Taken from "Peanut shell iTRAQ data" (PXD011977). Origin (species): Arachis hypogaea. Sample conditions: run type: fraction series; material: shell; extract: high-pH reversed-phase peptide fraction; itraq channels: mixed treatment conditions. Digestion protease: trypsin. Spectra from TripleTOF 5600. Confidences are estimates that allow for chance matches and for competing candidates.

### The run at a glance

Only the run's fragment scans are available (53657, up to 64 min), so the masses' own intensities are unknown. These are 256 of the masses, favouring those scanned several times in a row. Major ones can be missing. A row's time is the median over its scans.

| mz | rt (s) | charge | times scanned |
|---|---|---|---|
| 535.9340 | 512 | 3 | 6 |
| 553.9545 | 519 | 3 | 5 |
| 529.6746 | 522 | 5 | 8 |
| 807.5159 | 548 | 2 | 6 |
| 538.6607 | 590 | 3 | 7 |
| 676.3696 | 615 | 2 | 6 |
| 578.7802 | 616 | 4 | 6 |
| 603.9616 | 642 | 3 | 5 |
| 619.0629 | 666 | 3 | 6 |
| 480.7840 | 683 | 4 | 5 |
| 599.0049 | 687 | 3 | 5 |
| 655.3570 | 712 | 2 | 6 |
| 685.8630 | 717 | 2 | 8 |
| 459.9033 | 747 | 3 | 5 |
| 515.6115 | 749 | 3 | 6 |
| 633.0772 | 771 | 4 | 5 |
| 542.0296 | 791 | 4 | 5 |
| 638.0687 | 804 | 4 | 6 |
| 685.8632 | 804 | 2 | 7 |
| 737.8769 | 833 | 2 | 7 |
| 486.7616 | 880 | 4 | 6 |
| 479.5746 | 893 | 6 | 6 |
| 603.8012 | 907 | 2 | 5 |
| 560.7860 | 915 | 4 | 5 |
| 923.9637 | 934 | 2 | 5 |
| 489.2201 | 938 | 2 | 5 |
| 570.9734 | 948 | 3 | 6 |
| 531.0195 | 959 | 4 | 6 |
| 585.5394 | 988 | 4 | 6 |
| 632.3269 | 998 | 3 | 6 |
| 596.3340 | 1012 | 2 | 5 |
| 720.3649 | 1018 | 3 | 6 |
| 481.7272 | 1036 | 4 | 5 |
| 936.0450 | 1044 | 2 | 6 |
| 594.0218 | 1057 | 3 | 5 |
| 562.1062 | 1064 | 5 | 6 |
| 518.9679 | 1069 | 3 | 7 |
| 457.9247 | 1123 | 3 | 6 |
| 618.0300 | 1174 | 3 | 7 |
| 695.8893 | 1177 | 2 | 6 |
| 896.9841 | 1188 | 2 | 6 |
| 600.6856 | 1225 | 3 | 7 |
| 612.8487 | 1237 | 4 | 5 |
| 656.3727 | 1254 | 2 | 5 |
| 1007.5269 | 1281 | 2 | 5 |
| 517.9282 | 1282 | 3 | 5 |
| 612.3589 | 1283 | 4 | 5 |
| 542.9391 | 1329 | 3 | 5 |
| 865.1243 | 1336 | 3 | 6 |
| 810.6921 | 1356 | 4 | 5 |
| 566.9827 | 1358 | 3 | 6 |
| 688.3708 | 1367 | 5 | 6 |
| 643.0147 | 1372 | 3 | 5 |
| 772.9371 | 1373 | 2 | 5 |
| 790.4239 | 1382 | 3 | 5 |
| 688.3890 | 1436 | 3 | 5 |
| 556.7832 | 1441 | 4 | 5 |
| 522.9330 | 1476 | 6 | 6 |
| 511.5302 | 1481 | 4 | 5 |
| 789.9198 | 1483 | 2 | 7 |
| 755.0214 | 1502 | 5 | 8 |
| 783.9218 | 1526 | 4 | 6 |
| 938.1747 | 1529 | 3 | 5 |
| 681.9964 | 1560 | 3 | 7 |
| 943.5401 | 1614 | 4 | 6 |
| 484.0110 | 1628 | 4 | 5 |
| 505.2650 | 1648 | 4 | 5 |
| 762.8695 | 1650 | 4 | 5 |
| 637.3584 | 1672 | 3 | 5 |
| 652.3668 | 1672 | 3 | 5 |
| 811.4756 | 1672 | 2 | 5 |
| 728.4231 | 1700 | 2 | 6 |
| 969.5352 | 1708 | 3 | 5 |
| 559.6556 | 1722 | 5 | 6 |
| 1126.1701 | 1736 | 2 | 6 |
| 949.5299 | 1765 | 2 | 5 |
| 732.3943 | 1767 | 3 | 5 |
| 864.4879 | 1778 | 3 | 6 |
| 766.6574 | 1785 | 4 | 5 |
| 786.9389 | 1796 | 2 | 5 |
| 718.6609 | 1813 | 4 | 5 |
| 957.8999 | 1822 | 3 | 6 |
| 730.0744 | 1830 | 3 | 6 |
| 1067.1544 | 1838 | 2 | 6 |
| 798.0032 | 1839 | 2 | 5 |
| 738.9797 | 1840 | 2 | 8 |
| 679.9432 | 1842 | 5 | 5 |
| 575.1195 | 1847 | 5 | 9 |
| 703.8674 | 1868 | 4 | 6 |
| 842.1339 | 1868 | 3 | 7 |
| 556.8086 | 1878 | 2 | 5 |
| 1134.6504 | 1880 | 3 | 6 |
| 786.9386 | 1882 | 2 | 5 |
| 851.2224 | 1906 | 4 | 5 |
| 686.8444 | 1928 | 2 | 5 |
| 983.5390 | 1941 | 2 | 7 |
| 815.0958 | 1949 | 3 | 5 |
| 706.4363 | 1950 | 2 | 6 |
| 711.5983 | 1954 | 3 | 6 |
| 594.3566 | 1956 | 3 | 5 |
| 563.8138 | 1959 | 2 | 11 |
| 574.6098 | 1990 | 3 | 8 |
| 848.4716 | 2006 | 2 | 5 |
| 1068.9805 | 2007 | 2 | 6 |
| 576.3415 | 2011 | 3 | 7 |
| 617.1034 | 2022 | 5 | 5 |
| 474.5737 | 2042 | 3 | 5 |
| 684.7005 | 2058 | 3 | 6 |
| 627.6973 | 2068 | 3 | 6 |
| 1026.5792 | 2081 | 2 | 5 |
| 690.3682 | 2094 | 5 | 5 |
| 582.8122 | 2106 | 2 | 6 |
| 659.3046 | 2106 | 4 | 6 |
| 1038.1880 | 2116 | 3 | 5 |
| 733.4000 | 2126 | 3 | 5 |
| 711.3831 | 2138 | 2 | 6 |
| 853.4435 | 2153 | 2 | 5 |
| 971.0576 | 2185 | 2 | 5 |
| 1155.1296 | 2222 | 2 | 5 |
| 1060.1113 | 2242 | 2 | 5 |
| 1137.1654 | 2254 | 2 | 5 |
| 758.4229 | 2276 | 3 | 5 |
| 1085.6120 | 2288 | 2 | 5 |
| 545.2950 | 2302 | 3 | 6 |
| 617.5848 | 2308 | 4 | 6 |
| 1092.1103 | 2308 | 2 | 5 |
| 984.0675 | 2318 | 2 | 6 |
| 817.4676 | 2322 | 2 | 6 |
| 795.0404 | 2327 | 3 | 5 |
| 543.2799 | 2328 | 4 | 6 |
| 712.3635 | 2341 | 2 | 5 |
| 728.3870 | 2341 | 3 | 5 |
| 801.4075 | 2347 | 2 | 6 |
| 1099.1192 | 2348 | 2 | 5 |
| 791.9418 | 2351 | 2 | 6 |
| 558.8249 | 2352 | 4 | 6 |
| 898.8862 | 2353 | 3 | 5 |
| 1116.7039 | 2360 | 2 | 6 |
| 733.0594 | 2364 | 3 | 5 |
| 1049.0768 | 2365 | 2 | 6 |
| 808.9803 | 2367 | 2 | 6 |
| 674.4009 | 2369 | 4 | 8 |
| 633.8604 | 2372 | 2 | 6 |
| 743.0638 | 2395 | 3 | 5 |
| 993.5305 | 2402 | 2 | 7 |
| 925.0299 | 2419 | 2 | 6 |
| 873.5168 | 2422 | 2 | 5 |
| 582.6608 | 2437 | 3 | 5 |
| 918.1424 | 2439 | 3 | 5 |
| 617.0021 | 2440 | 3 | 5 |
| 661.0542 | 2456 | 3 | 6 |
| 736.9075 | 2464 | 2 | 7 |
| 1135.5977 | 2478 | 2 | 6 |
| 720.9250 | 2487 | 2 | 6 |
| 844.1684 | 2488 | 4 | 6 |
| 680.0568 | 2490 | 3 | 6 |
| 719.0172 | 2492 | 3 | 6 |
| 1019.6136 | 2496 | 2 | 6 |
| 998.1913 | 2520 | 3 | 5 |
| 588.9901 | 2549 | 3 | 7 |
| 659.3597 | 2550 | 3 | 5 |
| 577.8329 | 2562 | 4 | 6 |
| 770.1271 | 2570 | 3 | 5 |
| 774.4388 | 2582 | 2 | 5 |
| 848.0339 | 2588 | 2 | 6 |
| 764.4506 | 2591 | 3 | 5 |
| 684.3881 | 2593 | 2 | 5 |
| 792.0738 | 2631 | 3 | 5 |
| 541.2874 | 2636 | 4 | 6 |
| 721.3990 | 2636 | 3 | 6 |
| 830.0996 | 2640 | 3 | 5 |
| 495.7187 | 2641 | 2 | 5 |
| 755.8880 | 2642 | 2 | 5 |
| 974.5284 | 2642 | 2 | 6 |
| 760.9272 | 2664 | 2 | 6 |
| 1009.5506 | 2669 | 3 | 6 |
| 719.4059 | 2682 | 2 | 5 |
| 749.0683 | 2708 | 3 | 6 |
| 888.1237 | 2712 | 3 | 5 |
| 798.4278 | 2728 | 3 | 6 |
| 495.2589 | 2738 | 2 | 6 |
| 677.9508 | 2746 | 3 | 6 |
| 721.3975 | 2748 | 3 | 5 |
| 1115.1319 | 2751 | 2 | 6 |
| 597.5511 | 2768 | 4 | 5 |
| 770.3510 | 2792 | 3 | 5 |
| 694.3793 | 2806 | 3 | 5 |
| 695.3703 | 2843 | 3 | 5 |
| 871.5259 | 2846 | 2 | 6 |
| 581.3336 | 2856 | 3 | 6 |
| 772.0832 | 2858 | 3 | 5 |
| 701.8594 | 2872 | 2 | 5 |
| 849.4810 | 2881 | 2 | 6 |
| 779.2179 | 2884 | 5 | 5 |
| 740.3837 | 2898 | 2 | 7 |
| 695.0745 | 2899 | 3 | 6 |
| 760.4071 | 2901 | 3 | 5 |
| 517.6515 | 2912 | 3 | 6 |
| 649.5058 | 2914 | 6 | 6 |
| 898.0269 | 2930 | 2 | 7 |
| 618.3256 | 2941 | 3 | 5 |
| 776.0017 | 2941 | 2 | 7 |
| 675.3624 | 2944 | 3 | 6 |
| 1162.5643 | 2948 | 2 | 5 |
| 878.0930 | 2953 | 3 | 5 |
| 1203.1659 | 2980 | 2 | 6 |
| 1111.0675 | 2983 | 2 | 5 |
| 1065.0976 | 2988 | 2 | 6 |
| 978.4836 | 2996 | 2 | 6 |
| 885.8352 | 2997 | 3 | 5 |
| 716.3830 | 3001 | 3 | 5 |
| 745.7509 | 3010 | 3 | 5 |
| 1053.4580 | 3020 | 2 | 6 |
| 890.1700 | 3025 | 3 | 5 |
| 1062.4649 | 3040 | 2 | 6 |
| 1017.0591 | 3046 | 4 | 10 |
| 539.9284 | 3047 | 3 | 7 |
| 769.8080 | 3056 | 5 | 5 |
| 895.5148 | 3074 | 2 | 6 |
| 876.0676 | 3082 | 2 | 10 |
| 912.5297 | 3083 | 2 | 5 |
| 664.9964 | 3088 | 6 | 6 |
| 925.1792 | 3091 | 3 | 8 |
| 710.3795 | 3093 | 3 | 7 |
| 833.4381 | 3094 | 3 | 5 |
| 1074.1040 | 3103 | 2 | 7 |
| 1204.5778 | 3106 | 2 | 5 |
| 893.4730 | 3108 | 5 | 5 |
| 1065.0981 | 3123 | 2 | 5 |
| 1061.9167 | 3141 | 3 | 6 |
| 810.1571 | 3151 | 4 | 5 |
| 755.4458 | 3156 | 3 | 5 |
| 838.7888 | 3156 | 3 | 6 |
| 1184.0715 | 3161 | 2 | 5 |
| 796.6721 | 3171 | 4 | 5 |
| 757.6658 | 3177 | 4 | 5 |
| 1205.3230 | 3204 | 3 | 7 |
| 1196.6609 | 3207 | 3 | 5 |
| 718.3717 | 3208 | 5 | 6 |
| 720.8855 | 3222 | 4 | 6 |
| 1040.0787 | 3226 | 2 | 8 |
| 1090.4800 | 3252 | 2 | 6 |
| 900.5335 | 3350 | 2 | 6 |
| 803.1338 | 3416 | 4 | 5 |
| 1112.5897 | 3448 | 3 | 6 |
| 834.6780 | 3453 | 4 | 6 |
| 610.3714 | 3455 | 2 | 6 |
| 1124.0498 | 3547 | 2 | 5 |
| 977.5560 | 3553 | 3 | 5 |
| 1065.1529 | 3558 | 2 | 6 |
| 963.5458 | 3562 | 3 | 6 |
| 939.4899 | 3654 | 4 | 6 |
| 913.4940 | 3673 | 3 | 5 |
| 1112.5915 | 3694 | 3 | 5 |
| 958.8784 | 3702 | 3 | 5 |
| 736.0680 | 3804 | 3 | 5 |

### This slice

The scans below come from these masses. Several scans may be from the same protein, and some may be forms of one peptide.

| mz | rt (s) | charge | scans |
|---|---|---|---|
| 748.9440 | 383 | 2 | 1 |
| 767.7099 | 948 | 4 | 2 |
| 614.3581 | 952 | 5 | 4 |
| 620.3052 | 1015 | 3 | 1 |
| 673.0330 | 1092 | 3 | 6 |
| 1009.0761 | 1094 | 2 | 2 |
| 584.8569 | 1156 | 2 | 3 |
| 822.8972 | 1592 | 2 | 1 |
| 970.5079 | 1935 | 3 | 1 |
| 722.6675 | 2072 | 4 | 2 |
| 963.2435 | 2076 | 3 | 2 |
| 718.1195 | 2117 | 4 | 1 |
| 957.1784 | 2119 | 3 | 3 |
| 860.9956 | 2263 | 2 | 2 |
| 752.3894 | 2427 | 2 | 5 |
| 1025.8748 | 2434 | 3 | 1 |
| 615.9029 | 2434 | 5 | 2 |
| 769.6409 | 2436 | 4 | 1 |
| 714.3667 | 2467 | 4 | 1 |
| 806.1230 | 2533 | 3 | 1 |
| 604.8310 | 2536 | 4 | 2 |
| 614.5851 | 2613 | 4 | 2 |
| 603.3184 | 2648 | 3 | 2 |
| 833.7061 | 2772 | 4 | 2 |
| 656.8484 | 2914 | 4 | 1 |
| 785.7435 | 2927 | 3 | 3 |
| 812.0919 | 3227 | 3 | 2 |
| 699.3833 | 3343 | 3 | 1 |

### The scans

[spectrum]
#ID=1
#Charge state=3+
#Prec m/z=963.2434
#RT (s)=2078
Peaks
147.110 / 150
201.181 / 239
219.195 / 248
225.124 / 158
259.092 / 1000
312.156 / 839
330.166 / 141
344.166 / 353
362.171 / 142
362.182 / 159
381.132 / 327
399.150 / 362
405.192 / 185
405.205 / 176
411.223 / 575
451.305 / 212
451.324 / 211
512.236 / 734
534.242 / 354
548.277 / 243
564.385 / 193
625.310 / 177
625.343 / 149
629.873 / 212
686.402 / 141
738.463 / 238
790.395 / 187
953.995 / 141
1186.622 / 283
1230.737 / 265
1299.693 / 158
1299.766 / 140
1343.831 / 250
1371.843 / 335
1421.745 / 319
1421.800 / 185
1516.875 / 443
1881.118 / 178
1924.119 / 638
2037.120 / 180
Interpretation: [iTRAQ8plex]-K[iTRAQ8plex]GFGPYLPPAEEAAISSLK[iTRAQ8plex]
Conf.: 0.90
Not ruled out: none close
Source protein: Elongation factor 1-gamma (Ahy_A02g008663, A0A445EF60)
Peaks accounted for:
451.324	y1
629.873	b6^2
738.463	y4
1343.831	a7
1371.843	b7
1516.875	y12
2037.120	b14

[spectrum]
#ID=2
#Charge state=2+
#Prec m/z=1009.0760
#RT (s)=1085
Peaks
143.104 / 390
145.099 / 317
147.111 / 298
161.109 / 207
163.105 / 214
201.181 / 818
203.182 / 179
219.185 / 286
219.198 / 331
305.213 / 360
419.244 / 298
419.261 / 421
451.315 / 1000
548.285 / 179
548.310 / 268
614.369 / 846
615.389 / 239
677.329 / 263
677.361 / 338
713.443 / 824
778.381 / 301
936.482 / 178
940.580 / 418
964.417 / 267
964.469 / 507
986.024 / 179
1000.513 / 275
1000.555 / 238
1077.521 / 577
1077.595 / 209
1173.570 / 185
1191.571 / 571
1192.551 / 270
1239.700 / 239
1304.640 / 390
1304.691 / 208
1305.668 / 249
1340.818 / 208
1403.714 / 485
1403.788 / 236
Interpretation: [iTRAQ8plex]-NEETGEINIVYK[iTRAQ8plex]
Conf.: 0.99
Not ruled out: none close
Source protein: Sigma 54 modulation/S30EA ribosomal protein C-terminal domain-containing protein (Ahy_A10g048942, A0A445B6D1)
Peaks accounted for:
419.261	b1
451.315	y1
548.285	b2
614.369	y2
677.329	b3
713.443	y3
778.381	b4
940.580	y5
964.469	b6
1000.555	precursor-17^2
1077.521	b7
1173.570	b8-18
1191.571	b8
1239.700	y8
1304.640	b9
1403.714	b10

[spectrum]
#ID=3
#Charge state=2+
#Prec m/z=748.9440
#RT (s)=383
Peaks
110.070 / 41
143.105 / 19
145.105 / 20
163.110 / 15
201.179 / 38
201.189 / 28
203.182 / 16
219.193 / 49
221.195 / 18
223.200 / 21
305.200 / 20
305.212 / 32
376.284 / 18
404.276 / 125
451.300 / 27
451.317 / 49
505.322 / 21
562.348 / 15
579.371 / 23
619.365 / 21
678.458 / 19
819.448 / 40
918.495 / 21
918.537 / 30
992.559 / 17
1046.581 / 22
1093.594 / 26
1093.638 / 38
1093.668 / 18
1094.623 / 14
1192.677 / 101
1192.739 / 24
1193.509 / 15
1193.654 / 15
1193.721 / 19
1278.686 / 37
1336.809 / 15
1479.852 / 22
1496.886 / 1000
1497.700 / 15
Interpretation: [iTRAQ8plex]-VTNEAVQK[iTRAQ8plex]
Conf.: 0.99
Not ruled out: none close
Source protein: 5-methyltetrahydropteroyltriglutamate--homocysteine S-methyltransferase (Ahy_B06g084100, A0A444YR86)
Peaks accounted for:
305.212	cleaved tag
376.284	a1
404.276	b1
451.317	y1
505.322	b2
562.348	y2-17
579.371	y2
619.365	b3
678.458	y3
819.448	b5
918.537	b6
992.559	y6
1046.581	b7
1093.594	y7
1496.886	precursor

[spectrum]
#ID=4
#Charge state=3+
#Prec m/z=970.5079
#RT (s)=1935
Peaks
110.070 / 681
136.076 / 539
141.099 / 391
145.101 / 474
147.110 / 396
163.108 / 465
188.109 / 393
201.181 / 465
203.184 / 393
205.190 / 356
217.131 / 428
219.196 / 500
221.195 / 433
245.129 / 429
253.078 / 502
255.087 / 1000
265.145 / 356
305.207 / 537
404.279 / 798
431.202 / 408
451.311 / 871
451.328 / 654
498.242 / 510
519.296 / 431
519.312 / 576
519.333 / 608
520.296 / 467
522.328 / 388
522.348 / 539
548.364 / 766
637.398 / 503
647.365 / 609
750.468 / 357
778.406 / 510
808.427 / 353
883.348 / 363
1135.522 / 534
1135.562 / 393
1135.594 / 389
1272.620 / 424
Interpretation: [iTRAQ8plex]-VNQMIEDHEPFEGESLLDAK[iTRAQ8plex]
Conf.: 0.60
Not ruled out: none close
Source protein: Elongation factor 1-gamma (Ahy_A02g008663, A0A445EF60), if the peptide is right
Peaks accounted for:
110.070	imm(H)
404.279	b1
451.311	y1
522.348	y2
750.468	y4

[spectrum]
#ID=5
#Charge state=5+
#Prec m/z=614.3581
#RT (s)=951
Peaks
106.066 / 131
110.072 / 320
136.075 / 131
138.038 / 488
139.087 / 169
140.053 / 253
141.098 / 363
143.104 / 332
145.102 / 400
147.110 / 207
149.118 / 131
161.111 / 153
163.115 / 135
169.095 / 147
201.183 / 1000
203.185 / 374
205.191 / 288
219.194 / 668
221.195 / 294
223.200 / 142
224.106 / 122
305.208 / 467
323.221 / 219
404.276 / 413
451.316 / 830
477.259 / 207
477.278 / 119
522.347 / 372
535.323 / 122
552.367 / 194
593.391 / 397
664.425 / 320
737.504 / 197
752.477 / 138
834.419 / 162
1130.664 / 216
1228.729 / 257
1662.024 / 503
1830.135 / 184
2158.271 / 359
Interpretation: [iTRAQ8plex]-K[iTRAQ8plex]YTEVK[iTRAQ8plex]PALTNM[Oxidation]VAAAK[iTRAQ8plex]
Conf.: 0.99
Not ruled out: none close
Source protein: 5-methyltetrahydropteroyltriglutamate--homocysteine S-methyltransferase (Ahy_B06g084100, A0A444YR86)
Peaks accounted for:
136.075	imm(Y)
305.208	cleaved tag
451.316	y1
522.347	y2
593.391	y3
664.425	y4
737.504	b1
1130.664	b4
1662.024	b6
1830.135	b8
2158.271	b11

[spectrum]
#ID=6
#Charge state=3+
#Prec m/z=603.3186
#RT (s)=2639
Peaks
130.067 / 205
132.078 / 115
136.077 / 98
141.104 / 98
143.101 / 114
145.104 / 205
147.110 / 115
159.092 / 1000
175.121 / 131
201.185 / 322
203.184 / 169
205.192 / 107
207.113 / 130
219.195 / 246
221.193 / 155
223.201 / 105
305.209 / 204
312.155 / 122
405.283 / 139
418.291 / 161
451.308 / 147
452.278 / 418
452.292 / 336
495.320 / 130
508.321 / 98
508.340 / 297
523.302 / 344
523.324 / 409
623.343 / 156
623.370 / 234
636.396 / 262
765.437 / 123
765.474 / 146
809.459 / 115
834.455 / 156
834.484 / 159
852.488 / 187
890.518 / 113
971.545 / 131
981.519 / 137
Interpretation: [iTRAQ8plex]-FALESFWDGK[iTRAQ8plex]
Conf.: 0.99
Not ruled out: none close
Source protein: 5-methyltetrahydropteroyltriglutamate--homocysteine S-methyltransferase (Ahy_B06g084100, A0A444YR86)
Peaks accounted for:
159.092	imm(W)
452.278	b1
495.320	a2
508.340	y2
523.324	b2
623.370	y3
636.396	b3
765.437	b4
809.459	y4
834.455	b5-18
852.488	b5
981.519	b6-18

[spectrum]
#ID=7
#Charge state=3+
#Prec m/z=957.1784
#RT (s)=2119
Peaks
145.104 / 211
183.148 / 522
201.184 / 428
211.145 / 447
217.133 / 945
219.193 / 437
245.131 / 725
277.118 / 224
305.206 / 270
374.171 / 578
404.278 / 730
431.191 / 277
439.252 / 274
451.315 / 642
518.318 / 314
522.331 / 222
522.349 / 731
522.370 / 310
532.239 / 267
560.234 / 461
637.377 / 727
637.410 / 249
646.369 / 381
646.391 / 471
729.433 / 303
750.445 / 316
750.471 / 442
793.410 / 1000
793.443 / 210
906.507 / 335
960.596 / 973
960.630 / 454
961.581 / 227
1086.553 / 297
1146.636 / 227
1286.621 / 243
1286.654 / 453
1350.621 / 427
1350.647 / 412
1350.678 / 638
Interpretation: [iTRAQ8plex]-VNQM[Oxidation]IEDAEPFEGEPLLDAK[iTRAQ8plex]
Conf.: 0.99
Not ruled out: none close
Source protein: a variant or close relative of Elongation factor 1-gamma (Ahy_A02g008663, A0A445EF60)
Peaks accounted for:
374.171	internal-EPF
404.278	b1
431.191	internal-PFEG
439.252	internal-PLLD
451.315	y1
518.318	b2
522.349	y2
560.234	internal-PFEGE
637.377	y3
646.391	b3
750.471	y4
793.410	b4
906.507	b5
960.596	y6
1350.647	b9

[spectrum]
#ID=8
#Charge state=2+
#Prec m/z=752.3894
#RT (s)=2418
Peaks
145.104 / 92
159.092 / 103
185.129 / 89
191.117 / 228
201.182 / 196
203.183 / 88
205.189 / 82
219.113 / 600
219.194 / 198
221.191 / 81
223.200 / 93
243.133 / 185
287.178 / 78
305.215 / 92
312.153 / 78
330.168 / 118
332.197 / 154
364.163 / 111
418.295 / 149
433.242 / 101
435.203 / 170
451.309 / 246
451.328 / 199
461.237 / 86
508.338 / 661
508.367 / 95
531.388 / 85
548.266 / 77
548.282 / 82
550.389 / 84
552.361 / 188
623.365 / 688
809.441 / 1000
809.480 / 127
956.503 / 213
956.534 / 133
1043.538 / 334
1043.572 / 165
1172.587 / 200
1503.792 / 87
Compared with scan 6, this peptide measures about 304.17 Da lighter. Recurring here: that scan's y2, y3 and y4.
Interpretation: FALESFWDGK[iTRAQ8plex]
Conf.: 0.99
Not ruled out: none close
Source protein: 5-methyltetrahydropteroyltriglutamate--homocysteine S-methyltransferase (Ahy_B06g084100, A0A444YR86)
Peaks accounted for:
159.092	imm(W)
185.129	internal-AL
191.117	a2
219.113	b2
243.133	internal-LE
332.197	b3
433.242	a4
451.309	y1
461.237	b4
508.338	y2
548.266	b5
623.365	y3
809.441	y4
956.503	y5
1043.538	y6
1172.587	y7

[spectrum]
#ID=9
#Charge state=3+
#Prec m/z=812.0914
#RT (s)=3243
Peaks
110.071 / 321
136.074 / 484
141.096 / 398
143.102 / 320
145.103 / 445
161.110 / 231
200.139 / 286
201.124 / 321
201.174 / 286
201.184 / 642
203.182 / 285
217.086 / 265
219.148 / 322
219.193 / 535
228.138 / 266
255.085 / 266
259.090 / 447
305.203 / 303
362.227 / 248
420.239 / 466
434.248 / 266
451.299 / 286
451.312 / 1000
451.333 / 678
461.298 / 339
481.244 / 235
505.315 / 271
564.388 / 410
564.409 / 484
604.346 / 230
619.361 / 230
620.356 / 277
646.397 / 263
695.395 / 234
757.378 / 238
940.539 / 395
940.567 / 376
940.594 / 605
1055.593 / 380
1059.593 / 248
Interpretation: VFNLEEGGAFTFSGADDLLK[iTRAQ8plex]
Conf.: 0.60
Not ruled out: none close
Source protein: Glutaredoxin-dependent peroxiredoxin (Ahy_B03g062420, A0A444ZU75), if the peptide is right
Peaks accounted for:
219.148	a2
451.312	y1
564.409	y2

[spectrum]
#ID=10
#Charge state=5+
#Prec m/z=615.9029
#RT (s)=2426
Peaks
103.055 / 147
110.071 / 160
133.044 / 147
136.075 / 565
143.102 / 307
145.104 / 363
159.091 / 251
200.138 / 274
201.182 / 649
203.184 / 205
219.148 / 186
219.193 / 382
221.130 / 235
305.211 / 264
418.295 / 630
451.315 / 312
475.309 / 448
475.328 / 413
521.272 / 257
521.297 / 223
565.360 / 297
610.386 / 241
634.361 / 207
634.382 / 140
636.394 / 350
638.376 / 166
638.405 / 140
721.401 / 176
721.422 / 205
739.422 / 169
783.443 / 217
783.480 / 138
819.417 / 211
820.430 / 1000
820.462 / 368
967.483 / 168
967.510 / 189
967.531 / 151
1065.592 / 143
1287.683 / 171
Interpretation: [iTRAQ8plex]-LGYTFVNIDDC[Carbamidomethyl]WAELHRDDK[iTRAQ8plex]
Conf.: 0.90
Not ruled out: none close
Source protein: Alpha-galactosidase (Ahy_A10g050066, A0A445B8K1)
Peaks accounted for:
110.071	imm(H)
136.075	imm(Y)
159.091	imm(W)
305.211	cleaved tag
418.295	b1
451.315	y1
475.309	b2
610.386	a3
638.376	b3
739.422	b4
820.430	y4-17
1287.683	y8

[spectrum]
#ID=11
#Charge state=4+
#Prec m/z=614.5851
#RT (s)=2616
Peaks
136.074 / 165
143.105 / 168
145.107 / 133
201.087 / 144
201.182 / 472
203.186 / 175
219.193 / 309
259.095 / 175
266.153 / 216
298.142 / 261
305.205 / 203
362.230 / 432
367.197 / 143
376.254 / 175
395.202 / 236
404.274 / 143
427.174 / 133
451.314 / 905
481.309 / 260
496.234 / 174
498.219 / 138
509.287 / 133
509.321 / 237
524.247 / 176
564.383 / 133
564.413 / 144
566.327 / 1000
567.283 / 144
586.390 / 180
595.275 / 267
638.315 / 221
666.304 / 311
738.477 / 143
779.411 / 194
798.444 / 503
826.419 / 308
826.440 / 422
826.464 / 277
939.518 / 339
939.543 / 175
Interpretation: [iTRAQ8plex]-GFGPYLPPAEEAAISSLK[iTRAQ8plex]
Conf.: 0.90
Not ruled out: none close
Source protein: Elongation factor 1-gamma (Ahy_A02g008663, A0A445EF60)
Peaks accounted for:
136.074	imm(Y)
298.142	internal-PAE
362.230	b1
451.314	y1
481.309	a2
498.219	internal-PAEEA
564.413	y2
566.327	b3
595.275	internal-PPAEEA
738.477	y4
798.444	a5
826.440	b5
939.518	b6

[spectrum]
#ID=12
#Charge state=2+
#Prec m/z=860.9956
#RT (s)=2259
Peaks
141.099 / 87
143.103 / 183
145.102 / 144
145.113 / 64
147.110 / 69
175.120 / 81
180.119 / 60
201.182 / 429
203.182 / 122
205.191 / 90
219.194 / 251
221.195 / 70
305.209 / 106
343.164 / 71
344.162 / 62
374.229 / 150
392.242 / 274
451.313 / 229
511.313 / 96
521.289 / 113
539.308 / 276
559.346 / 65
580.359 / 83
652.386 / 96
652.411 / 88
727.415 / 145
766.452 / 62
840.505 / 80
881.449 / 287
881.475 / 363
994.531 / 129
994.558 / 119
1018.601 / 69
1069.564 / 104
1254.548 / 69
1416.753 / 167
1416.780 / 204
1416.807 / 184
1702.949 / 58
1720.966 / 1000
Interpretation: [iTRAQ8plex]-SFINDIFEK[iTRAQ8plex]
Conf.: 0.99
Not ruled out: none close
Source protein: Histone H2B (Ahy_A01g003225, A0A445ESG0)
Peaks accounted for:
305.209	cleaved tag
392.242	b1
451.313	y1
511.313	a2
521.289	b2-18
539.308	b2
580.359	y2
652.386	b3
727.415	y3
766.452	b4
840.505	y4
881.475	b5
994.558	b6
1069.564	y6
1720.966	precursor

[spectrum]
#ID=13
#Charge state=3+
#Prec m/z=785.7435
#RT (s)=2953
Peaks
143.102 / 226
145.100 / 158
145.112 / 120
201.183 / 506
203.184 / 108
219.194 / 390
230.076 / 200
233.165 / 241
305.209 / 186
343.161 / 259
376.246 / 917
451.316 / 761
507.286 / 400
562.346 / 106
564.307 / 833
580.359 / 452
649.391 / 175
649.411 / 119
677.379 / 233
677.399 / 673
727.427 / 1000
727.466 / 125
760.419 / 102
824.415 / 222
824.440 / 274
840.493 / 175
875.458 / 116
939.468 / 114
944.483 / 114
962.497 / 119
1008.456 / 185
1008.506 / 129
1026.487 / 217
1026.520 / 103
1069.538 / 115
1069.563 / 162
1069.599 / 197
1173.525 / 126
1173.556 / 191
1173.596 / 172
Compared with scan 12, the neutral mass is about 634.23 Da heavier. Shared peaks include scan 12's y1, y2 and y3. Shifted by that mass: scan 12's b1 to 1026.487 (b7 here), b2 to 1173.556 (b8 here).
Interpretation: [iTRAQ8plex]-AMGIM[Oxidation]N[Deamidated]SFINDIFEK[iTRAQ8plex]
Conf.: 0.98
Not ruled out: none close
Source protein: Histone H2B (Ahy_A01g003225, A0A445ESG0)
Peaks accounted for:
230.076	internal-ND
343.161	internal-IND
376.246	b1
451.316	y1
507.286	b2
562.346	y2-18
564.307	b3
580.359	y2
677.399	b4
727.427	y3
824.440	b5
875.458	b6-64
939.468	b6
1026.487	b7
1069.599	y6
1173.556	b8

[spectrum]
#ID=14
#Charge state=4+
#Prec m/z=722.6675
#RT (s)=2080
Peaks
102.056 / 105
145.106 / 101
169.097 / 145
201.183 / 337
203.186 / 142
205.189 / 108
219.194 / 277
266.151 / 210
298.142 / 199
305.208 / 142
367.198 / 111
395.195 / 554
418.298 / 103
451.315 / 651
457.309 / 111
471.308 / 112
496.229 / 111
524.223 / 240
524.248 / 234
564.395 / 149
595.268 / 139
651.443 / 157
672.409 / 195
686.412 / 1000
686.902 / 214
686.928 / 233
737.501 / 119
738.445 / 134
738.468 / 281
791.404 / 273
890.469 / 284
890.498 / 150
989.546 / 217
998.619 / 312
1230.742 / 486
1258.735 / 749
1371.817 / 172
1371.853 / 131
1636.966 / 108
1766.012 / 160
Same neutral mass as scan 1, in a different charge state and at about the same time. Recurring here: scan 1's b7, y1 and y4.
Interpretation: [iTRAQ8plex]-K[iTRAQ8plex]GFGPYLPPAEEAAISSLK[iTRAQ8plex]
Conf.: 0.99
Not ruled out: none close
Source protein: Elongation factor 1-gamma (Ahy_A02g008663, A0A445EF60)
Peaks accounted for:
102.056	imm(E)
169.097	internal-PA
266.151	internal-PPA
451.315	y1
471.308	b3^2
564.395	y2
595.268	internal-PPAEEA
651.443	y3
686.412	b7^2
737.501	b1
738.468	y4
998.619	b4
1230.742	a6
1258.735	b6
1371.817	b7
1636.966	b10
1766.012	b11

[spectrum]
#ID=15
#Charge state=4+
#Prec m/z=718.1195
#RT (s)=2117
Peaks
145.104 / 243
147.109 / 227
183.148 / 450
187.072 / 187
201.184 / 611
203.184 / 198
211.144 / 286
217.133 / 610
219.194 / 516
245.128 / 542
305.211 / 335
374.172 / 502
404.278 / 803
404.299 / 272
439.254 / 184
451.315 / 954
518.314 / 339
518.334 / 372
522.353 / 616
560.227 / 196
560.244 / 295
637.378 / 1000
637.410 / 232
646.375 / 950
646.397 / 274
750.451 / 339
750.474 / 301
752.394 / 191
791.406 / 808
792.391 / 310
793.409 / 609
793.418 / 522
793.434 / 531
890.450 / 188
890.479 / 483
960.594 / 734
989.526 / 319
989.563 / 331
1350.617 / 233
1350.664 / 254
The same neutral mass as scan 7, in a different charge state and at about the same time. The peaks in common include scan 7's b3, b4, b9, y1, y2, y3, y4 and y6.
Interpretation: [iTRAQ8plex]-VNQM[Oxidation]IEDAEPFEGEPLLDAK[iTRAQ8plex]
Conf.: 0.99
Not ruled out: none close
Source protein: a variant or close relative of Elongation factor 1-gamma (Ahy_A02g008663, A0A445EF60)
Peaks accounted for:
305.211	cleaved tag
374.172	internal-EPF
404.278	b1
439.254	internal-PLLD
451.315	y1
518.334	b2
522.353	y2
637.378	y3
646.375	b3
750.474	y4
793.418	b4
960.594	y6
1350.664	b9

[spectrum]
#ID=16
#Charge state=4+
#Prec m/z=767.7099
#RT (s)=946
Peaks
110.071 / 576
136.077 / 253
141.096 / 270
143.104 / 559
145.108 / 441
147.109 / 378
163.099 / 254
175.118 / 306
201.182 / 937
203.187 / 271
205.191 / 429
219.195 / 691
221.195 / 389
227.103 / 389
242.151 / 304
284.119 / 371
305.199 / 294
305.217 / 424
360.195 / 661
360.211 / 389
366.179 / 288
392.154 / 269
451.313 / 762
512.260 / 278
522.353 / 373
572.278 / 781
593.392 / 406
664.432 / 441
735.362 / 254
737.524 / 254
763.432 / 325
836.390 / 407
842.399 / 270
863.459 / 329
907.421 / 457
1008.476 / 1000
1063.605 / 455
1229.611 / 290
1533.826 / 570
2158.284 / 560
The same neutral mass as scan 5, at another charge and at about the same time. Shared peaks include scan 5's b11, y1, y2, y3 and y4.
Interpretation: [iTRAQ8plex]-K[iTRAQ8plex]YTEVK[iTRAQ8plex]PALTNM[Oxidation]VAAAK[iTRAQ8plex]
Conf.: 0.90
Not ruled out: none close
Source protein: 5-methyltetrahydropteroyltriglutamate--homocysteine S-methyltransferase (Ahy_B06g084100, A0A444YR86)
Peaks accounted for:
136.077	imm(Y)
451.313	y1
522.353	y2
593.392	y3
664.432	y4
737.524	b1
2158.284	b11

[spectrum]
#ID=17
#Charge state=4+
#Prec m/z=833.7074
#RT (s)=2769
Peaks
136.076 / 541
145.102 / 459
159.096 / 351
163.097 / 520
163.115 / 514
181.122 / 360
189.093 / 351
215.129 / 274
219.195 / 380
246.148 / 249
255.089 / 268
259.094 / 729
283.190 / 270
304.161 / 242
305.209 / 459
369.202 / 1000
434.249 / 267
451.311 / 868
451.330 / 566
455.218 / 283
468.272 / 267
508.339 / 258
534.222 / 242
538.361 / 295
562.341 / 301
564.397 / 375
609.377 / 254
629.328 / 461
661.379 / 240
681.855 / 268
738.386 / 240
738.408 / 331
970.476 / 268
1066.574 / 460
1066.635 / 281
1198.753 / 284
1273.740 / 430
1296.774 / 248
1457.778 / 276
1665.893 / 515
Interpretation: [iTRAQ8plex]-DLGAHAHIENIVIESFQSPFEEIK[iTRAQ8plex]
Conf.: 0.60
Not ruled out: none close
Source protein: Cullin-associated NEDD8-dissociated protein 1 (Ahy_A01g000611, A0A445EL13), if the peptide is right
Peaks accounted for:
305.209	cleaved tag
451.311	y1
562.341	a3
564.397	y2
661.379	b4
681.855	b10^2
738.408	b11^2
1457.778	b11-18

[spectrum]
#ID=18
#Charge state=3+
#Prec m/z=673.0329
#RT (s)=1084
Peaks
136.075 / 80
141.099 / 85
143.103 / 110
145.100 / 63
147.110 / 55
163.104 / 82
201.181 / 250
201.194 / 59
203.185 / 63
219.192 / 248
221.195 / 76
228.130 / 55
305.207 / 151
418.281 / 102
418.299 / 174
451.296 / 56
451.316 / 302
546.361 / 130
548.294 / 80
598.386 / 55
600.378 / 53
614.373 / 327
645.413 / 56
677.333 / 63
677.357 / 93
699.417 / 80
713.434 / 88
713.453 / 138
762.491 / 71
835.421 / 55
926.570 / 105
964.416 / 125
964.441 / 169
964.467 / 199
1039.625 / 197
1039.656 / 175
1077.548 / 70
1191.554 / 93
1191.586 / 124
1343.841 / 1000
The same neutral mass as scan 2, in a different charge state and at about the same time. Shared peaks include that scan's b2, b3, b8, y1, y2 and y3.
Interpretation: [iTRAQ8plex]-NEETGEINIVYK[iTRAQ8plex]
Conf.: 0.99
Not ruled out: none close
Source protein: Sigma 54 modulation/S30EA ribosomal protein C-terminal domain-containing protein (Ahy_A10g048942, A0A445B6D1)
Peaks accounted for:
136.075	imm(Y)
451.316	y1
548.294	b2
614.373	y2
677.333	b3
713.453	y3
835.421	b5
964.441	b6
1077.548	b7
1191.586	b8

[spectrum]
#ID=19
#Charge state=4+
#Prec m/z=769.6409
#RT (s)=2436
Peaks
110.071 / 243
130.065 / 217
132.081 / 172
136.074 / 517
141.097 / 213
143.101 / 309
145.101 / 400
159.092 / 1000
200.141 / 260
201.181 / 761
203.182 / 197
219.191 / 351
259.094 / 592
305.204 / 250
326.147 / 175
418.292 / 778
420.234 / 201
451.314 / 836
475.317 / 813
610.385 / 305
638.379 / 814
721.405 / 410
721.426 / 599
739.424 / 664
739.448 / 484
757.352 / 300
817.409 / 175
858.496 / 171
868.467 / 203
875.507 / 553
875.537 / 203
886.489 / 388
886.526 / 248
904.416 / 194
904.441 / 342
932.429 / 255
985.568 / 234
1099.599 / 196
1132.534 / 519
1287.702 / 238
Same neutral mass as scan 10, at another charge and at about the same time. Shared peaks include that scan's b1, b2, b3, b4, y1 and y8.
Interpretation: [iTRAQ8plex]-LGYTFVNIDDC[Carbamidomethyl]WAELHRDDK[iTRAQ8plex]
Conf.: 0.99
Not ruled out: none close
Source protein: Alpha-galactosidase (Ahy_A10g050066, A0A445B8K1)
Peaks accounted for:
110.071	imm(H)
136.074	imm(Y)
159.092	imm(W)
418.292	b1
451.314	y1
475.317	b2
610.385	a3
638.379	b3
721.426	b4-18
739.424	b4
817.409	y10^2
858.496	a5
868.467	b5-18
886.489	b5
932.429	y12^2
985.568	b6
1099.599	b7
1287.702	y8

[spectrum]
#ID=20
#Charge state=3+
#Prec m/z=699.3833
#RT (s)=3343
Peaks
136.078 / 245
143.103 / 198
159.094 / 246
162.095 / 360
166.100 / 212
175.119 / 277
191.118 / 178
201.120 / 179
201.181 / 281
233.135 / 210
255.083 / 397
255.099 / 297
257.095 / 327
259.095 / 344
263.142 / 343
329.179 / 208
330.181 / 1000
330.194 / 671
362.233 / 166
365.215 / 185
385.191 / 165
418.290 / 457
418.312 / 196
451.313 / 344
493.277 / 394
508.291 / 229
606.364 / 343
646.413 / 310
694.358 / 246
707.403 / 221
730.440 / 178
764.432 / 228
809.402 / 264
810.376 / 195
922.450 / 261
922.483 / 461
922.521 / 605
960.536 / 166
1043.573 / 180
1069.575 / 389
Interpretation: [iTRAQ8plex]-GMLTGPVTILN[Deamidated]WSFVR
Conf.: 0.95
Not ruled out: none close
Source protein: 5-methyltetrahydropteroyltriglutamate--homocysteine S-methyltransferase (Ahy_B06g084100, A0A444YR86)
Peaks accounted for:
159.094	imm(W)
175.119	y1
362.233	b1
493.277	b2
508.291	y4
606.364	b3
694.358	y5
707.403	b4
764.432	b5
809.402	y6
922.483	y7
960.536	b7
1043.573	b8-18

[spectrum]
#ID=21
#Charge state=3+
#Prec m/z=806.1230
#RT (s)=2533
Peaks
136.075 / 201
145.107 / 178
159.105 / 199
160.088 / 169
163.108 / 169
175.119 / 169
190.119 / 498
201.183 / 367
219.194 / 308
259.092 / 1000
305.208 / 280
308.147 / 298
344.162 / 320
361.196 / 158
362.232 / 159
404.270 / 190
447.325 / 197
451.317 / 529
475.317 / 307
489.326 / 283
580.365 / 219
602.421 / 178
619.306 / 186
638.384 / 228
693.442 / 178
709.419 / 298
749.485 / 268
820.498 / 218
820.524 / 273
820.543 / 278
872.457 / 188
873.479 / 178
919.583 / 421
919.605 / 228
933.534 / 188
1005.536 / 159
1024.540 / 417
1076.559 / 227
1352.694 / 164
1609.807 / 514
Interpretation: [iTRAQ8plex]-AILFAVPGAFTPTC[Carbamidomethyl]SQK[iTRAQ8plex]
Conf.: 0.90
Not ruled out: none close
Source protein: Glutaredoxin-dependent peroxiredoxin (Ahy_B03g062420, A0A444ZU75)
Peaks accounted for:
451.317	y1
602.421	b3
749.485	b4
820.524	b5
919.583	b6
1024.540	y6

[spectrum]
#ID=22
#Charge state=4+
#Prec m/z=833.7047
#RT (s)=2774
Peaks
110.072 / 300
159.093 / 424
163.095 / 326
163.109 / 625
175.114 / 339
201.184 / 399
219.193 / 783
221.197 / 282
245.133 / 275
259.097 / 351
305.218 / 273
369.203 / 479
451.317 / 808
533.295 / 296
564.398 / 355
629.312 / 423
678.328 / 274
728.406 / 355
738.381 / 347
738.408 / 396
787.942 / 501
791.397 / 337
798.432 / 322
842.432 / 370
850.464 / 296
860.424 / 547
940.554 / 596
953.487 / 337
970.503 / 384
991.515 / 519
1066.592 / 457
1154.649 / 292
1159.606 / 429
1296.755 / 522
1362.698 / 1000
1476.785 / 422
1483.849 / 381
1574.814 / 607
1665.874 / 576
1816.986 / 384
Interpretation: [iTRAQ8plex]-DLGAHAHIENIVIESFQSPFEEIK[iTRAQ8plex]
Conf.: 0.90
Not ruled out: none close
Source protein: Cullin-associated NEDD8-dissociated protein 1 (Ahy_A01g000611, A0A445EL13)
Peaks accounted for:
110.072	imm(H)
451.317	y1
564.398	y2
738.408	b11^2
787.942	b12^2
798.432	b5
1066.592	y6
1362.698	b10
1816.986	b14

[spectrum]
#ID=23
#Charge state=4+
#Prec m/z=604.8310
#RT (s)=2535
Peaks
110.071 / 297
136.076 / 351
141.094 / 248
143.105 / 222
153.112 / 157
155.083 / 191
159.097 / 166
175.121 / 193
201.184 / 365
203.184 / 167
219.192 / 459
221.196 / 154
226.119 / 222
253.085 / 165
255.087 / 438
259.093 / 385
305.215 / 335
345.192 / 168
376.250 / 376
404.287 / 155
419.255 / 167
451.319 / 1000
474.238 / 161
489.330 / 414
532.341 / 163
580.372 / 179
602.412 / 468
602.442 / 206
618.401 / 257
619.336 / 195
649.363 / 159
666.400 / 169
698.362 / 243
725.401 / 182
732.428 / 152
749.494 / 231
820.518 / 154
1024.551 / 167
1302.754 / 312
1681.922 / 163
Same neutral mass as scan 21, at another charge and at about the same time. The peaks in common include that scan's b3, b4, b5, y1 and y6.
Interpretation: [iTRAQ8plex]-AILFAVPGAFTPTC[Carbamidomethyl]SQK[iTRAQ8plex]
Conf.: 0.99
Not ruled out: none close
Source protein: Glutaredoxin-dependent peroxiredoxin (Ahy_B03g062420, A0A444ZU75)
Peaks accounted for:
226.119	internal-PGA
376.250	b1
451.319	y1
489.330	b2
602.412	b3
666.400	y3
749.494	b4
820.518	b5
1024.551	y6

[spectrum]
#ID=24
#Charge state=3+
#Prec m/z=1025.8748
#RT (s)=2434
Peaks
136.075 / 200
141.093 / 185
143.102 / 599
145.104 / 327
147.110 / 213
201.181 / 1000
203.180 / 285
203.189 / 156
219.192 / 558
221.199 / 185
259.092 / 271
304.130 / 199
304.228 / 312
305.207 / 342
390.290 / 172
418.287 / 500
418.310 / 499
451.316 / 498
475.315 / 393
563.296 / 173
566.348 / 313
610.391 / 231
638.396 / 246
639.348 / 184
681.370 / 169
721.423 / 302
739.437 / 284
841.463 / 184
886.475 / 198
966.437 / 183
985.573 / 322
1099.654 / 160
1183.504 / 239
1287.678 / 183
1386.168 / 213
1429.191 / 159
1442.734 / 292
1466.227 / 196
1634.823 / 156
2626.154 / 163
The same neutral mass as scan 19, in a different charge state and at about the same time. The peaks in common include scan 19's b2, b4, b6, y1 and y8.
Interpretation: [iTRAQ8plex]-LGYTFVNIDDC[Carbamidomethyl]WAELHRDDK[iTRAQ8plex]
Conf.: 0.90
Not ruled out: none close
Source protein: Alpha-galactosidase (Ahy_A10g050066, A0A445B8K1)
Peaks accounted for:
136.075	imm(Y)
451.316	y1
475.315	b2
566.348	y2
610.391	a3
681.370	y3
721.423	b4-18
739.437	b4
985.573	b6
1287.678	y8
1442.734	b10

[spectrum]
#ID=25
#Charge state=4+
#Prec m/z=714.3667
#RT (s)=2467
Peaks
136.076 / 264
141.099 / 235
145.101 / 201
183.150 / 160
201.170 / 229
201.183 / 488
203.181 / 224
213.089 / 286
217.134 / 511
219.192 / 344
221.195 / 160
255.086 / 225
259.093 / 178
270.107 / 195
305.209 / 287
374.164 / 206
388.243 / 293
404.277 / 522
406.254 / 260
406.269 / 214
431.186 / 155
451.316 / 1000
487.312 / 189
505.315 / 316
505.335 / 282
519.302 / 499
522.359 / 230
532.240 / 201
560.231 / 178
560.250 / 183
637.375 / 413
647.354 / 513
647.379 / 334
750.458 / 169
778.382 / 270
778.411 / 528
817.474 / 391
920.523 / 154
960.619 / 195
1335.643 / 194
Relative to scan 15, the neutral mass is about 15.01 Da lighter. Recurring here: that scan's b1, y1, y2, y3 and y4. Moved by the same mass: scan 15's b4 to 778.411, b9 to 1335.643.
Interpretation: [iTRAQ8plex]-VN[Deamidated]QMIEDAEPFEGEPLLDAK[iTRAQ8plex]
Conf.: 0.95
Not ruled out: none close
Source protein: a variant or close relative of Elongation factor 1-gamma (Ahy_A02g008663, A0A445EF60)
Peaks accounted for:
404.277	b1
451.316	y1
505.335	y2-17
519.302	b2
522.359	y2
560.231	internal-PFEGE
637.375	y3
647.379	b3
750.458	y4
778.411	b4
960.619	y6
1335.643	b9

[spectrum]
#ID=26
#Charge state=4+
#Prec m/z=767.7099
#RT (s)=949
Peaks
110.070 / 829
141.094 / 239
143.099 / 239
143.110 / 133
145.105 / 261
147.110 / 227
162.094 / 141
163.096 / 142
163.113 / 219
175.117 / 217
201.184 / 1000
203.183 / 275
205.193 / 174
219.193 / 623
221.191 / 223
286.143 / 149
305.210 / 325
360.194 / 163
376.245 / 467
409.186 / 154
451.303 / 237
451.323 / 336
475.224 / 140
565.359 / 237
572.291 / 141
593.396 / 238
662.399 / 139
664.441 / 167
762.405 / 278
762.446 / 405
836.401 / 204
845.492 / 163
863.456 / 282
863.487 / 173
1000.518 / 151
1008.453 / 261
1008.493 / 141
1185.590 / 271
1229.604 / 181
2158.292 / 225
The same precursor as scan 16 and at about the same time. Recurring here: scan 16's b11, y1, y3 and y4.
Interpretation: [iTRAQ8plex]-K[iTRAQ8plex]YTEVK[iTRAQ8plex]PALTNM[Oxidation]VAAAK[iTRAQ8plex]
Conf.: 0.90
Not ruled out: none close
Source protein: 5-methyltetrahydropteroyltriglutamate--homocysteine S-methyltransferase (Ahy_B06g084100, A0A444YR86)
Peaks accounted for:
305.210	cleaved tag
451.323	y1
593.396	y3
664.441	y4
2158.292	b11

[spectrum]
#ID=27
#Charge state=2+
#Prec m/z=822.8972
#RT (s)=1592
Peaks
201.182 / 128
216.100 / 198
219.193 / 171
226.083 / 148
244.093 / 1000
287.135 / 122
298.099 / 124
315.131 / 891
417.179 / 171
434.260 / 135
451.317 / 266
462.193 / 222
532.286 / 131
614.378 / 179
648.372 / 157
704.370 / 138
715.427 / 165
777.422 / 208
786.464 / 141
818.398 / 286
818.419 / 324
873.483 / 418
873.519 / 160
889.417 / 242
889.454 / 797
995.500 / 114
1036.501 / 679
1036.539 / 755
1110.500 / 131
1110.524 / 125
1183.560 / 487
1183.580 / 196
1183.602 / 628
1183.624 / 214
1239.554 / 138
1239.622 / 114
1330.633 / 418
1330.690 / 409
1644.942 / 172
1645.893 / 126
Interpretation: NEAFFFANTAAQASR
Conf.: 0.99
Not ruled out: none close
Source protein: 5-methyltetrahydropteroyltriglutamate--homocysteine S-methyltransferase (Ahy_B06g084100, A0A444YR86)
Peaks accounted for:
216.100	a2
226.083	b2-18
244.093	b2
287.135	a3
298.099	b3-17
315.131	b3
462.193	b4
532.286	y5
704.370	y7
818.419	y8
889.454	y9
1036.501	y10
1183.580	y11
1330.633	y12

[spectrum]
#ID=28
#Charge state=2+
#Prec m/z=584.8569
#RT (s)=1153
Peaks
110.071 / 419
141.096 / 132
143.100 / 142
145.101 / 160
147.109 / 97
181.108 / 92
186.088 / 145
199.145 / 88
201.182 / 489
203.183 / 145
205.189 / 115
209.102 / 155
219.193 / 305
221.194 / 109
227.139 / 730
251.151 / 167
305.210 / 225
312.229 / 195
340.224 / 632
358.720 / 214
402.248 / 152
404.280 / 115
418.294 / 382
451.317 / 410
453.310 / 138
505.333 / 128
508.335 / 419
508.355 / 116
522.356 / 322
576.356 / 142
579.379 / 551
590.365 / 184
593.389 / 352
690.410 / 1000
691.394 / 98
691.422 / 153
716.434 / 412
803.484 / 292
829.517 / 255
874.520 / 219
Interpretation: [Acetyl]-ALILHAGK[iTRAQ8plex]
Conf.: 0.99
Not ruled out: none close
Source protein: Elongation factor 1-gamma (Ahy_A02g008663, A0A445EF60)
Peaks accounted for:
110.071	imm(H)
181.108	internal-HA-28
199.145	a2
209.102	internal-HA
227.139	b2
251.151	internal-LH
305.210	cleaved tag
312.229	a3
340.224	b3
358.720	y4^2
451.317	y1
453.310	b4
508.335	y2
576.356	precursor-17^2
579.379	y3
590.365	b5
716.434	y4
829.517	y5

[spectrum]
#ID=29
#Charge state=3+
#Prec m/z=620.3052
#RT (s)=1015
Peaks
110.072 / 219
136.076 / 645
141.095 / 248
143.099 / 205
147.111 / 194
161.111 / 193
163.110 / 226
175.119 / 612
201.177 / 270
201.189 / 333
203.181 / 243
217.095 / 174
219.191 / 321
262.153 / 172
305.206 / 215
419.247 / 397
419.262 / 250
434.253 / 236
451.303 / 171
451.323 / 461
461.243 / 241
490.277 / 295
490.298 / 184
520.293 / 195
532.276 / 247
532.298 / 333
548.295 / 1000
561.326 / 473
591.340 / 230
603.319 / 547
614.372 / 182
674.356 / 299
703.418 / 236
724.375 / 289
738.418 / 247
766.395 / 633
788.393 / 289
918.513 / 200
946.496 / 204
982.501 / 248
Interpretation: [iTRAQ8plex]-NEAFFSANAAAQASR
Conf.: 0.99
Not ruled out: none close
Source protein: a variant or close relative of 5-methyltetrahydropteroyltriglutamate--homocysteine S-methyltransferase (Ahy_B06g084100, A0A444YR86)
Peaks accounted for:
175.119	y1
262.153	y2
419.262	b1
461.243	y4
520.293	a2
532.276	y5
548.295	b2
591.340	a3
603.319	y6
674.356	y7
766.395	b4
788.393	y8
982.501	b6-18

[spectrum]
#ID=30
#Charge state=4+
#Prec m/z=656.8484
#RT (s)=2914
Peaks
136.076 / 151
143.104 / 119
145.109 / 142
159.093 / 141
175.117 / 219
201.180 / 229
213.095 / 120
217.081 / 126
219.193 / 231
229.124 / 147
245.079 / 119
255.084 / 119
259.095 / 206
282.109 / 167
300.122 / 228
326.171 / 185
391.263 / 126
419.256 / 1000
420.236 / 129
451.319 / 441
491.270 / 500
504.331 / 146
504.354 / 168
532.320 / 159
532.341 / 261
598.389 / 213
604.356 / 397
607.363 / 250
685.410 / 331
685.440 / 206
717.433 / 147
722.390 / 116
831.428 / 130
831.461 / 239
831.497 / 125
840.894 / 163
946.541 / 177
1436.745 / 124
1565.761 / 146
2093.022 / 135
Interpretation: [iTRAQ8plex]-NLPSDIDEISGWRDDLFTAR
Conf.: 0.90
Not ruled out: none close
Source protein: Importin N-terminal domain-containing protein (Ahy_B03g065670, A0A445A258)
Peaks accounted for:
159.093	imm(W)
175.117	y1
282.109	internal-PSD-18
300.122	internal-PSD
391.263	a1
419.256	b1
504.354	a2
532.341	b2
607.363	y5
722.390	y6
831.461	b5
840.894	y14^2
1436.745	y12
1565.761	y13
2093.022	y18

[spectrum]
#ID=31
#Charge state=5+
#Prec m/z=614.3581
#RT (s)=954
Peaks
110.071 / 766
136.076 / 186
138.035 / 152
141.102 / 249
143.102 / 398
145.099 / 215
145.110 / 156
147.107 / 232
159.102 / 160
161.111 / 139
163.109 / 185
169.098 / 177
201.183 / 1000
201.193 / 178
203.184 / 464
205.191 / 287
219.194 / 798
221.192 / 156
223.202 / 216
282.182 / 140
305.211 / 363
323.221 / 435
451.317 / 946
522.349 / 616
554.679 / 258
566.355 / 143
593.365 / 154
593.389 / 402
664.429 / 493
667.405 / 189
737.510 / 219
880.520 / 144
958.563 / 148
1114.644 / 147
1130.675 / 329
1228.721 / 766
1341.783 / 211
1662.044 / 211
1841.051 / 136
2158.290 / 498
The same precursor as scan 5 and at about the same time. Recurring here: that scan's b1, b4, b6, b11, y1, y2, y3 and y4.
Interpretation: [iTRAQ8plex]-K[iTRAQ8plex]YTEVK[iTRAQ8plex]PALTNM[Oxidation]VAAAK[iTRAQ8plex]
Conf.: 0.99
Not ruled out: none close
Source protein: 5-methyltetrahydropteroyltriglutamate--homocysteine S-methyltransferase (Ahy_B06g084100, A0A444YR86)
Peaks accounted for:
136.076	imm(Y)
282.182	internal-PAL
305.211	cleaved tag
451.317	y1
522.349	y2
554.679	b6^3
593.389	y3
664.429	y4
737.510	b1
1130.675	b4
1662.044	b6
2158.290	b11

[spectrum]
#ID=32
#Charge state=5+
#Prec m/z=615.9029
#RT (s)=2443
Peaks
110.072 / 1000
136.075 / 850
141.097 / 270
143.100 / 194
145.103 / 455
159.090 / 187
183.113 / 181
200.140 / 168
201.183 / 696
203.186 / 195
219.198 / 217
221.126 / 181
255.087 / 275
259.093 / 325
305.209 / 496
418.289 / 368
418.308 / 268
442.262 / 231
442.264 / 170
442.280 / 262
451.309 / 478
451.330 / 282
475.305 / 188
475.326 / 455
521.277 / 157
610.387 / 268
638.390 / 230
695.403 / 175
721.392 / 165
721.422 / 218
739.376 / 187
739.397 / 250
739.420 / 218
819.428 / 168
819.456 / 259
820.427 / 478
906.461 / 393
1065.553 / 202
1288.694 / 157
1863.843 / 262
The same precursor as scan 10 and at about the same time. Recurring here: scan 10's b1, b3, b4 and y1.
Interpretation: [iTRAQ8plex]-LGYTFVNIDDC[Carbamidomethyl]WAELHRDDK[iTRAQ8plex]
Conf.: 0.90
Not ruled out: none close
Source protein: Alpha-galactosidase (Ahy_A10g050066, A0A445B8K1)
Peaks accounted for:
110.072	imm(H)
136.075	imm(Y)
159.090	imm(W)
305.209	cleaved tag
418.289	b1
451.309	y1
475.326	b2
610.387	a3
638.390	b3
721.422	b4-18
739.420	b4
819.456	y4-18
820.427	y4-17
1863.843	y12

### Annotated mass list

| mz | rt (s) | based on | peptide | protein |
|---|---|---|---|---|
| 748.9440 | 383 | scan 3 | [iTRAQ8plex]-VTNEAVQK[iTRAQ8plex] | 5-methyltetrahydropteroyltriglutamate--homocysteine S-methyltransferase (A0A444YR86) |
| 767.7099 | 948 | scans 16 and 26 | [iTRAQ8plex]-K[iTRAQ8plex]YTEVK[iTRAQ8plex]PALTNM[Oxidation]VAAAK[iTRAQ8plex] | 5-methyltetrahydropteroyltriglutamate--homocysteine S-methyltransferase (A0A444YR86) |
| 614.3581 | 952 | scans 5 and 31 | [iTRAQ8plex]-K[iTRAQ8plex]YTEVK[iTRAQ8plex]PALTNM[Oxidation]VAAAK[iTRAQ8plex] | 5-methyltetrahydropteroyltriglutamate--homocysteine S-methyltransferase (A0A444YR86) |
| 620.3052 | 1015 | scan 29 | [iTRAQ8plex]-NEAFFSANAAAQASR | a variant or close relative of 5-methyltetrahydropteroyltriglutamate--homocysteine S-methyltransferase (A0A444YR86) |
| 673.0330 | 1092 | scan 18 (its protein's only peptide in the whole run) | [iTRAQ8plex]-NEETGEINIVYK[iTRAQ8plex] | Sigma 54 modulation/S30EA ribosomal protein C-terminal domain-containing protein (A0A445B6D1) (rests on one peptide) |
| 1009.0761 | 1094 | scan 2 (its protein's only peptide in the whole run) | [iTRAQ8plex]-NEETGEINIVYK[iTRAQ8plex] | Sigma 54 modulation/S30EA ribosomal protein C-terminal domain-containing protein (A0A445B6D1) (rests on one peptide) |
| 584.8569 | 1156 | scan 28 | [Acetyl]-ALILHAGK[iTRAQ8plex] | Elongation factor 1-gamma (A0A445EF60) |
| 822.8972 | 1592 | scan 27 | NEAFFFANTAAQASR | 5-methyltetrahydropteroyltriglutamate--homocysteine S-methyltransferase (A0A444YR86) |
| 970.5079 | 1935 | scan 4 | [iTRAQ8plex]-VNQMIEDHEPFEGESLLDAK[iTRAQ8plex] (uncertain) | Elongation factor 1-gamma (A0A445EF60), if the peptide is right |
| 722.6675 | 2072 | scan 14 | [iTRAQ8plex]-K[iTRAQ8plex]GFGPYLPPAEEAAISSLK[iTRAQ8plex] | Elongation factor 1-gamma (A0A445EF60) |
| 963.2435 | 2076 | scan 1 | [iTRAQ8plex]-K[iTRAQ8plex]GFGPYLPPAEEAAISSLK[iTRAQ8plex] | Elongation factor 1-gamma (A0A445EF60) |
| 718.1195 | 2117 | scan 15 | [iTRAQ8plex]-VNQM[Oxidation]IEDAEPFEGEPLLDAK[iTRAQ8plex] | a variant or close relative of Elongation factor 1-gamma (A0A445EF60) |
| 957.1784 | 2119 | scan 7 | [iTRAQ8plex]-VNQM[Oxidation]IEDAEPFEGEPLLDAK[iTRAQ8plex] | a variant or close relative of Elongation factor 1-gamma (A0A445EF60) |
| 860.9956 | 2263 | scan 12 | [iTRAQ8plex]-SFINDIFEK[iTRAQ8plex] | Histone H2B (A0A445ESG0) |
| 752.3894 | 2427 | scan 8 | FALESFWDGK[iTRAQ8plex] | 5-methyltetrahydropteroyltriglutamate--homocysteine S-methyltransferase (A0A444YR86) |
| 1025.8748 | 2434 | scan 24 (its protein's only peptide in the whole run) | [iTRAQ8plex]-LGYTFVNIDDC[Carbamidomethyl]WAELHRDDK[iTRAQ8plex] | Alpha-galactosidase (A0A445B8K1) (rests on one peptide) |
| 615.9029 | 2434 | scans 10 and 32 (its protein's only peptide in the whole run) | [iTRAQ8plex]-LGYTFVNIDDC[Carbamidomethyl]WAELHRDDK[iTRAQ8plex] | Alpha-galactosidase (A0A445B8K1) (rests on one peptide) |
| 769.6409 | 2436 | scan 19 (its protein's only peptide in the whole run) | [iTRAQ8plex]-LGYTFVNIDDC[Carbamidomethyl]WAELHRDDK[iTRAQ8plex] | Alpha-galactosidase (A0A445B8K1) (rests on one peptide) |
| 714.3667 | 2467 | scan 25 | [iTRAQ8plex]-VN[Deamidated]QMIEDAEPFEGEPLLDAK[iTRAQ8plex] | a variant or close relative of Elongation factor 1-gamma (A0A445EF60) |
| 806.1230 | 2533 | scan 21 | [iTRAQ8plex]-AILFAVPGAFTPTC[Carbamidomethyl]SQK[iTRAQ8plex] | Glutaredoxin-dependent peroxiredoxin (A0A444ZU75) |
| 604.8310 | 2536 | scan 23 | [iTRAQ8plex]-AILFAVPGAFTPTC[Carbamidomethyl]SQK[iTRAQ8plex] | Glutaredoxin-dependent peroxiredoxin (A0A444ZU75) |
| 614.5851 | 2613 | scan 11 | [iTRAQ8plex]-GFGPYLPPAEEAAISSLK[iTRAQ8plex] | Elongation factor 1-gamma (A0A445EF60) |
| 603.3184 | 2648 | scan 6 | [iTRAQ8plex]-FALESFWDGK[iTRAQ8plex] | 5-methyltetrahydropteroyltriglutamate--homocysteine S-methyltransferase (A0A444YR86) |
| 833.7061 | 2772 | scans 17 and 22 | [iTRAQ8plex]-DLGAHAHIENIVIESFQSPFEEIK[iTRAQ8plex] | Cullin-associated NEDD8-dissociated protein 1 (A0A445EL13) |
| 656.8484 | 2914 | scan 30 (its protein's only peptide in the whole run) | [iTRAQ8plex]-NLPSDIDEISGWRDDLFTAR | Importin N-terminal domain-containing protein (A0A445A258) (rests on one peptide) |
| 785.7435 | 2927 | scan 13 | [iTRAQ8plex]-AMGIM[Oxidation]N[Deamidated]SFINDIFEK[iTRAQ8plex] | Histone H2B (A0A445ESG0) |
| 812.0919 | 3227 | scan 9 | VFNLEEGGAFTFSGADDLLK[iTRAQ8plex] (uncertain) | Glutaredoxin-dependent peroxiredoxin (A0A444ZU75), if the peptide is right |
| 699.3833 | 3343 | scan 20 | [iTRAQ8plex]-GMLTGPVTILN[Deamidated]WSFVR | 5-methyltetrahydropteroyltriglutamate--homocysteine S-methyltransferase (A0A444YR86) |

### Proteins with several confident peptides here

- Scans 1, 7, 11, 14, 15, 25 and 28: 4 peptides of Elongation factor 1-gamma (Ahy_A02g008663, A0A445EF60) or of its close relatives. Scan 4 may belong here too.
- Scans 3, 5, 6, 8, 16, 20, 26, 27, 29 and 31: 6 peptides of 5-methyltetrahydropteroyltriglutamate--homocysteine S-methyltransferase (Ahy_B06g084100, A0A444YR86) or of its close relatives.
- Scans 12 and 13: 2 peptides of Histone H2B (Ahy_A01g003225, A0A445ESG0). These scans cover residues 79-93 of its 344 residues.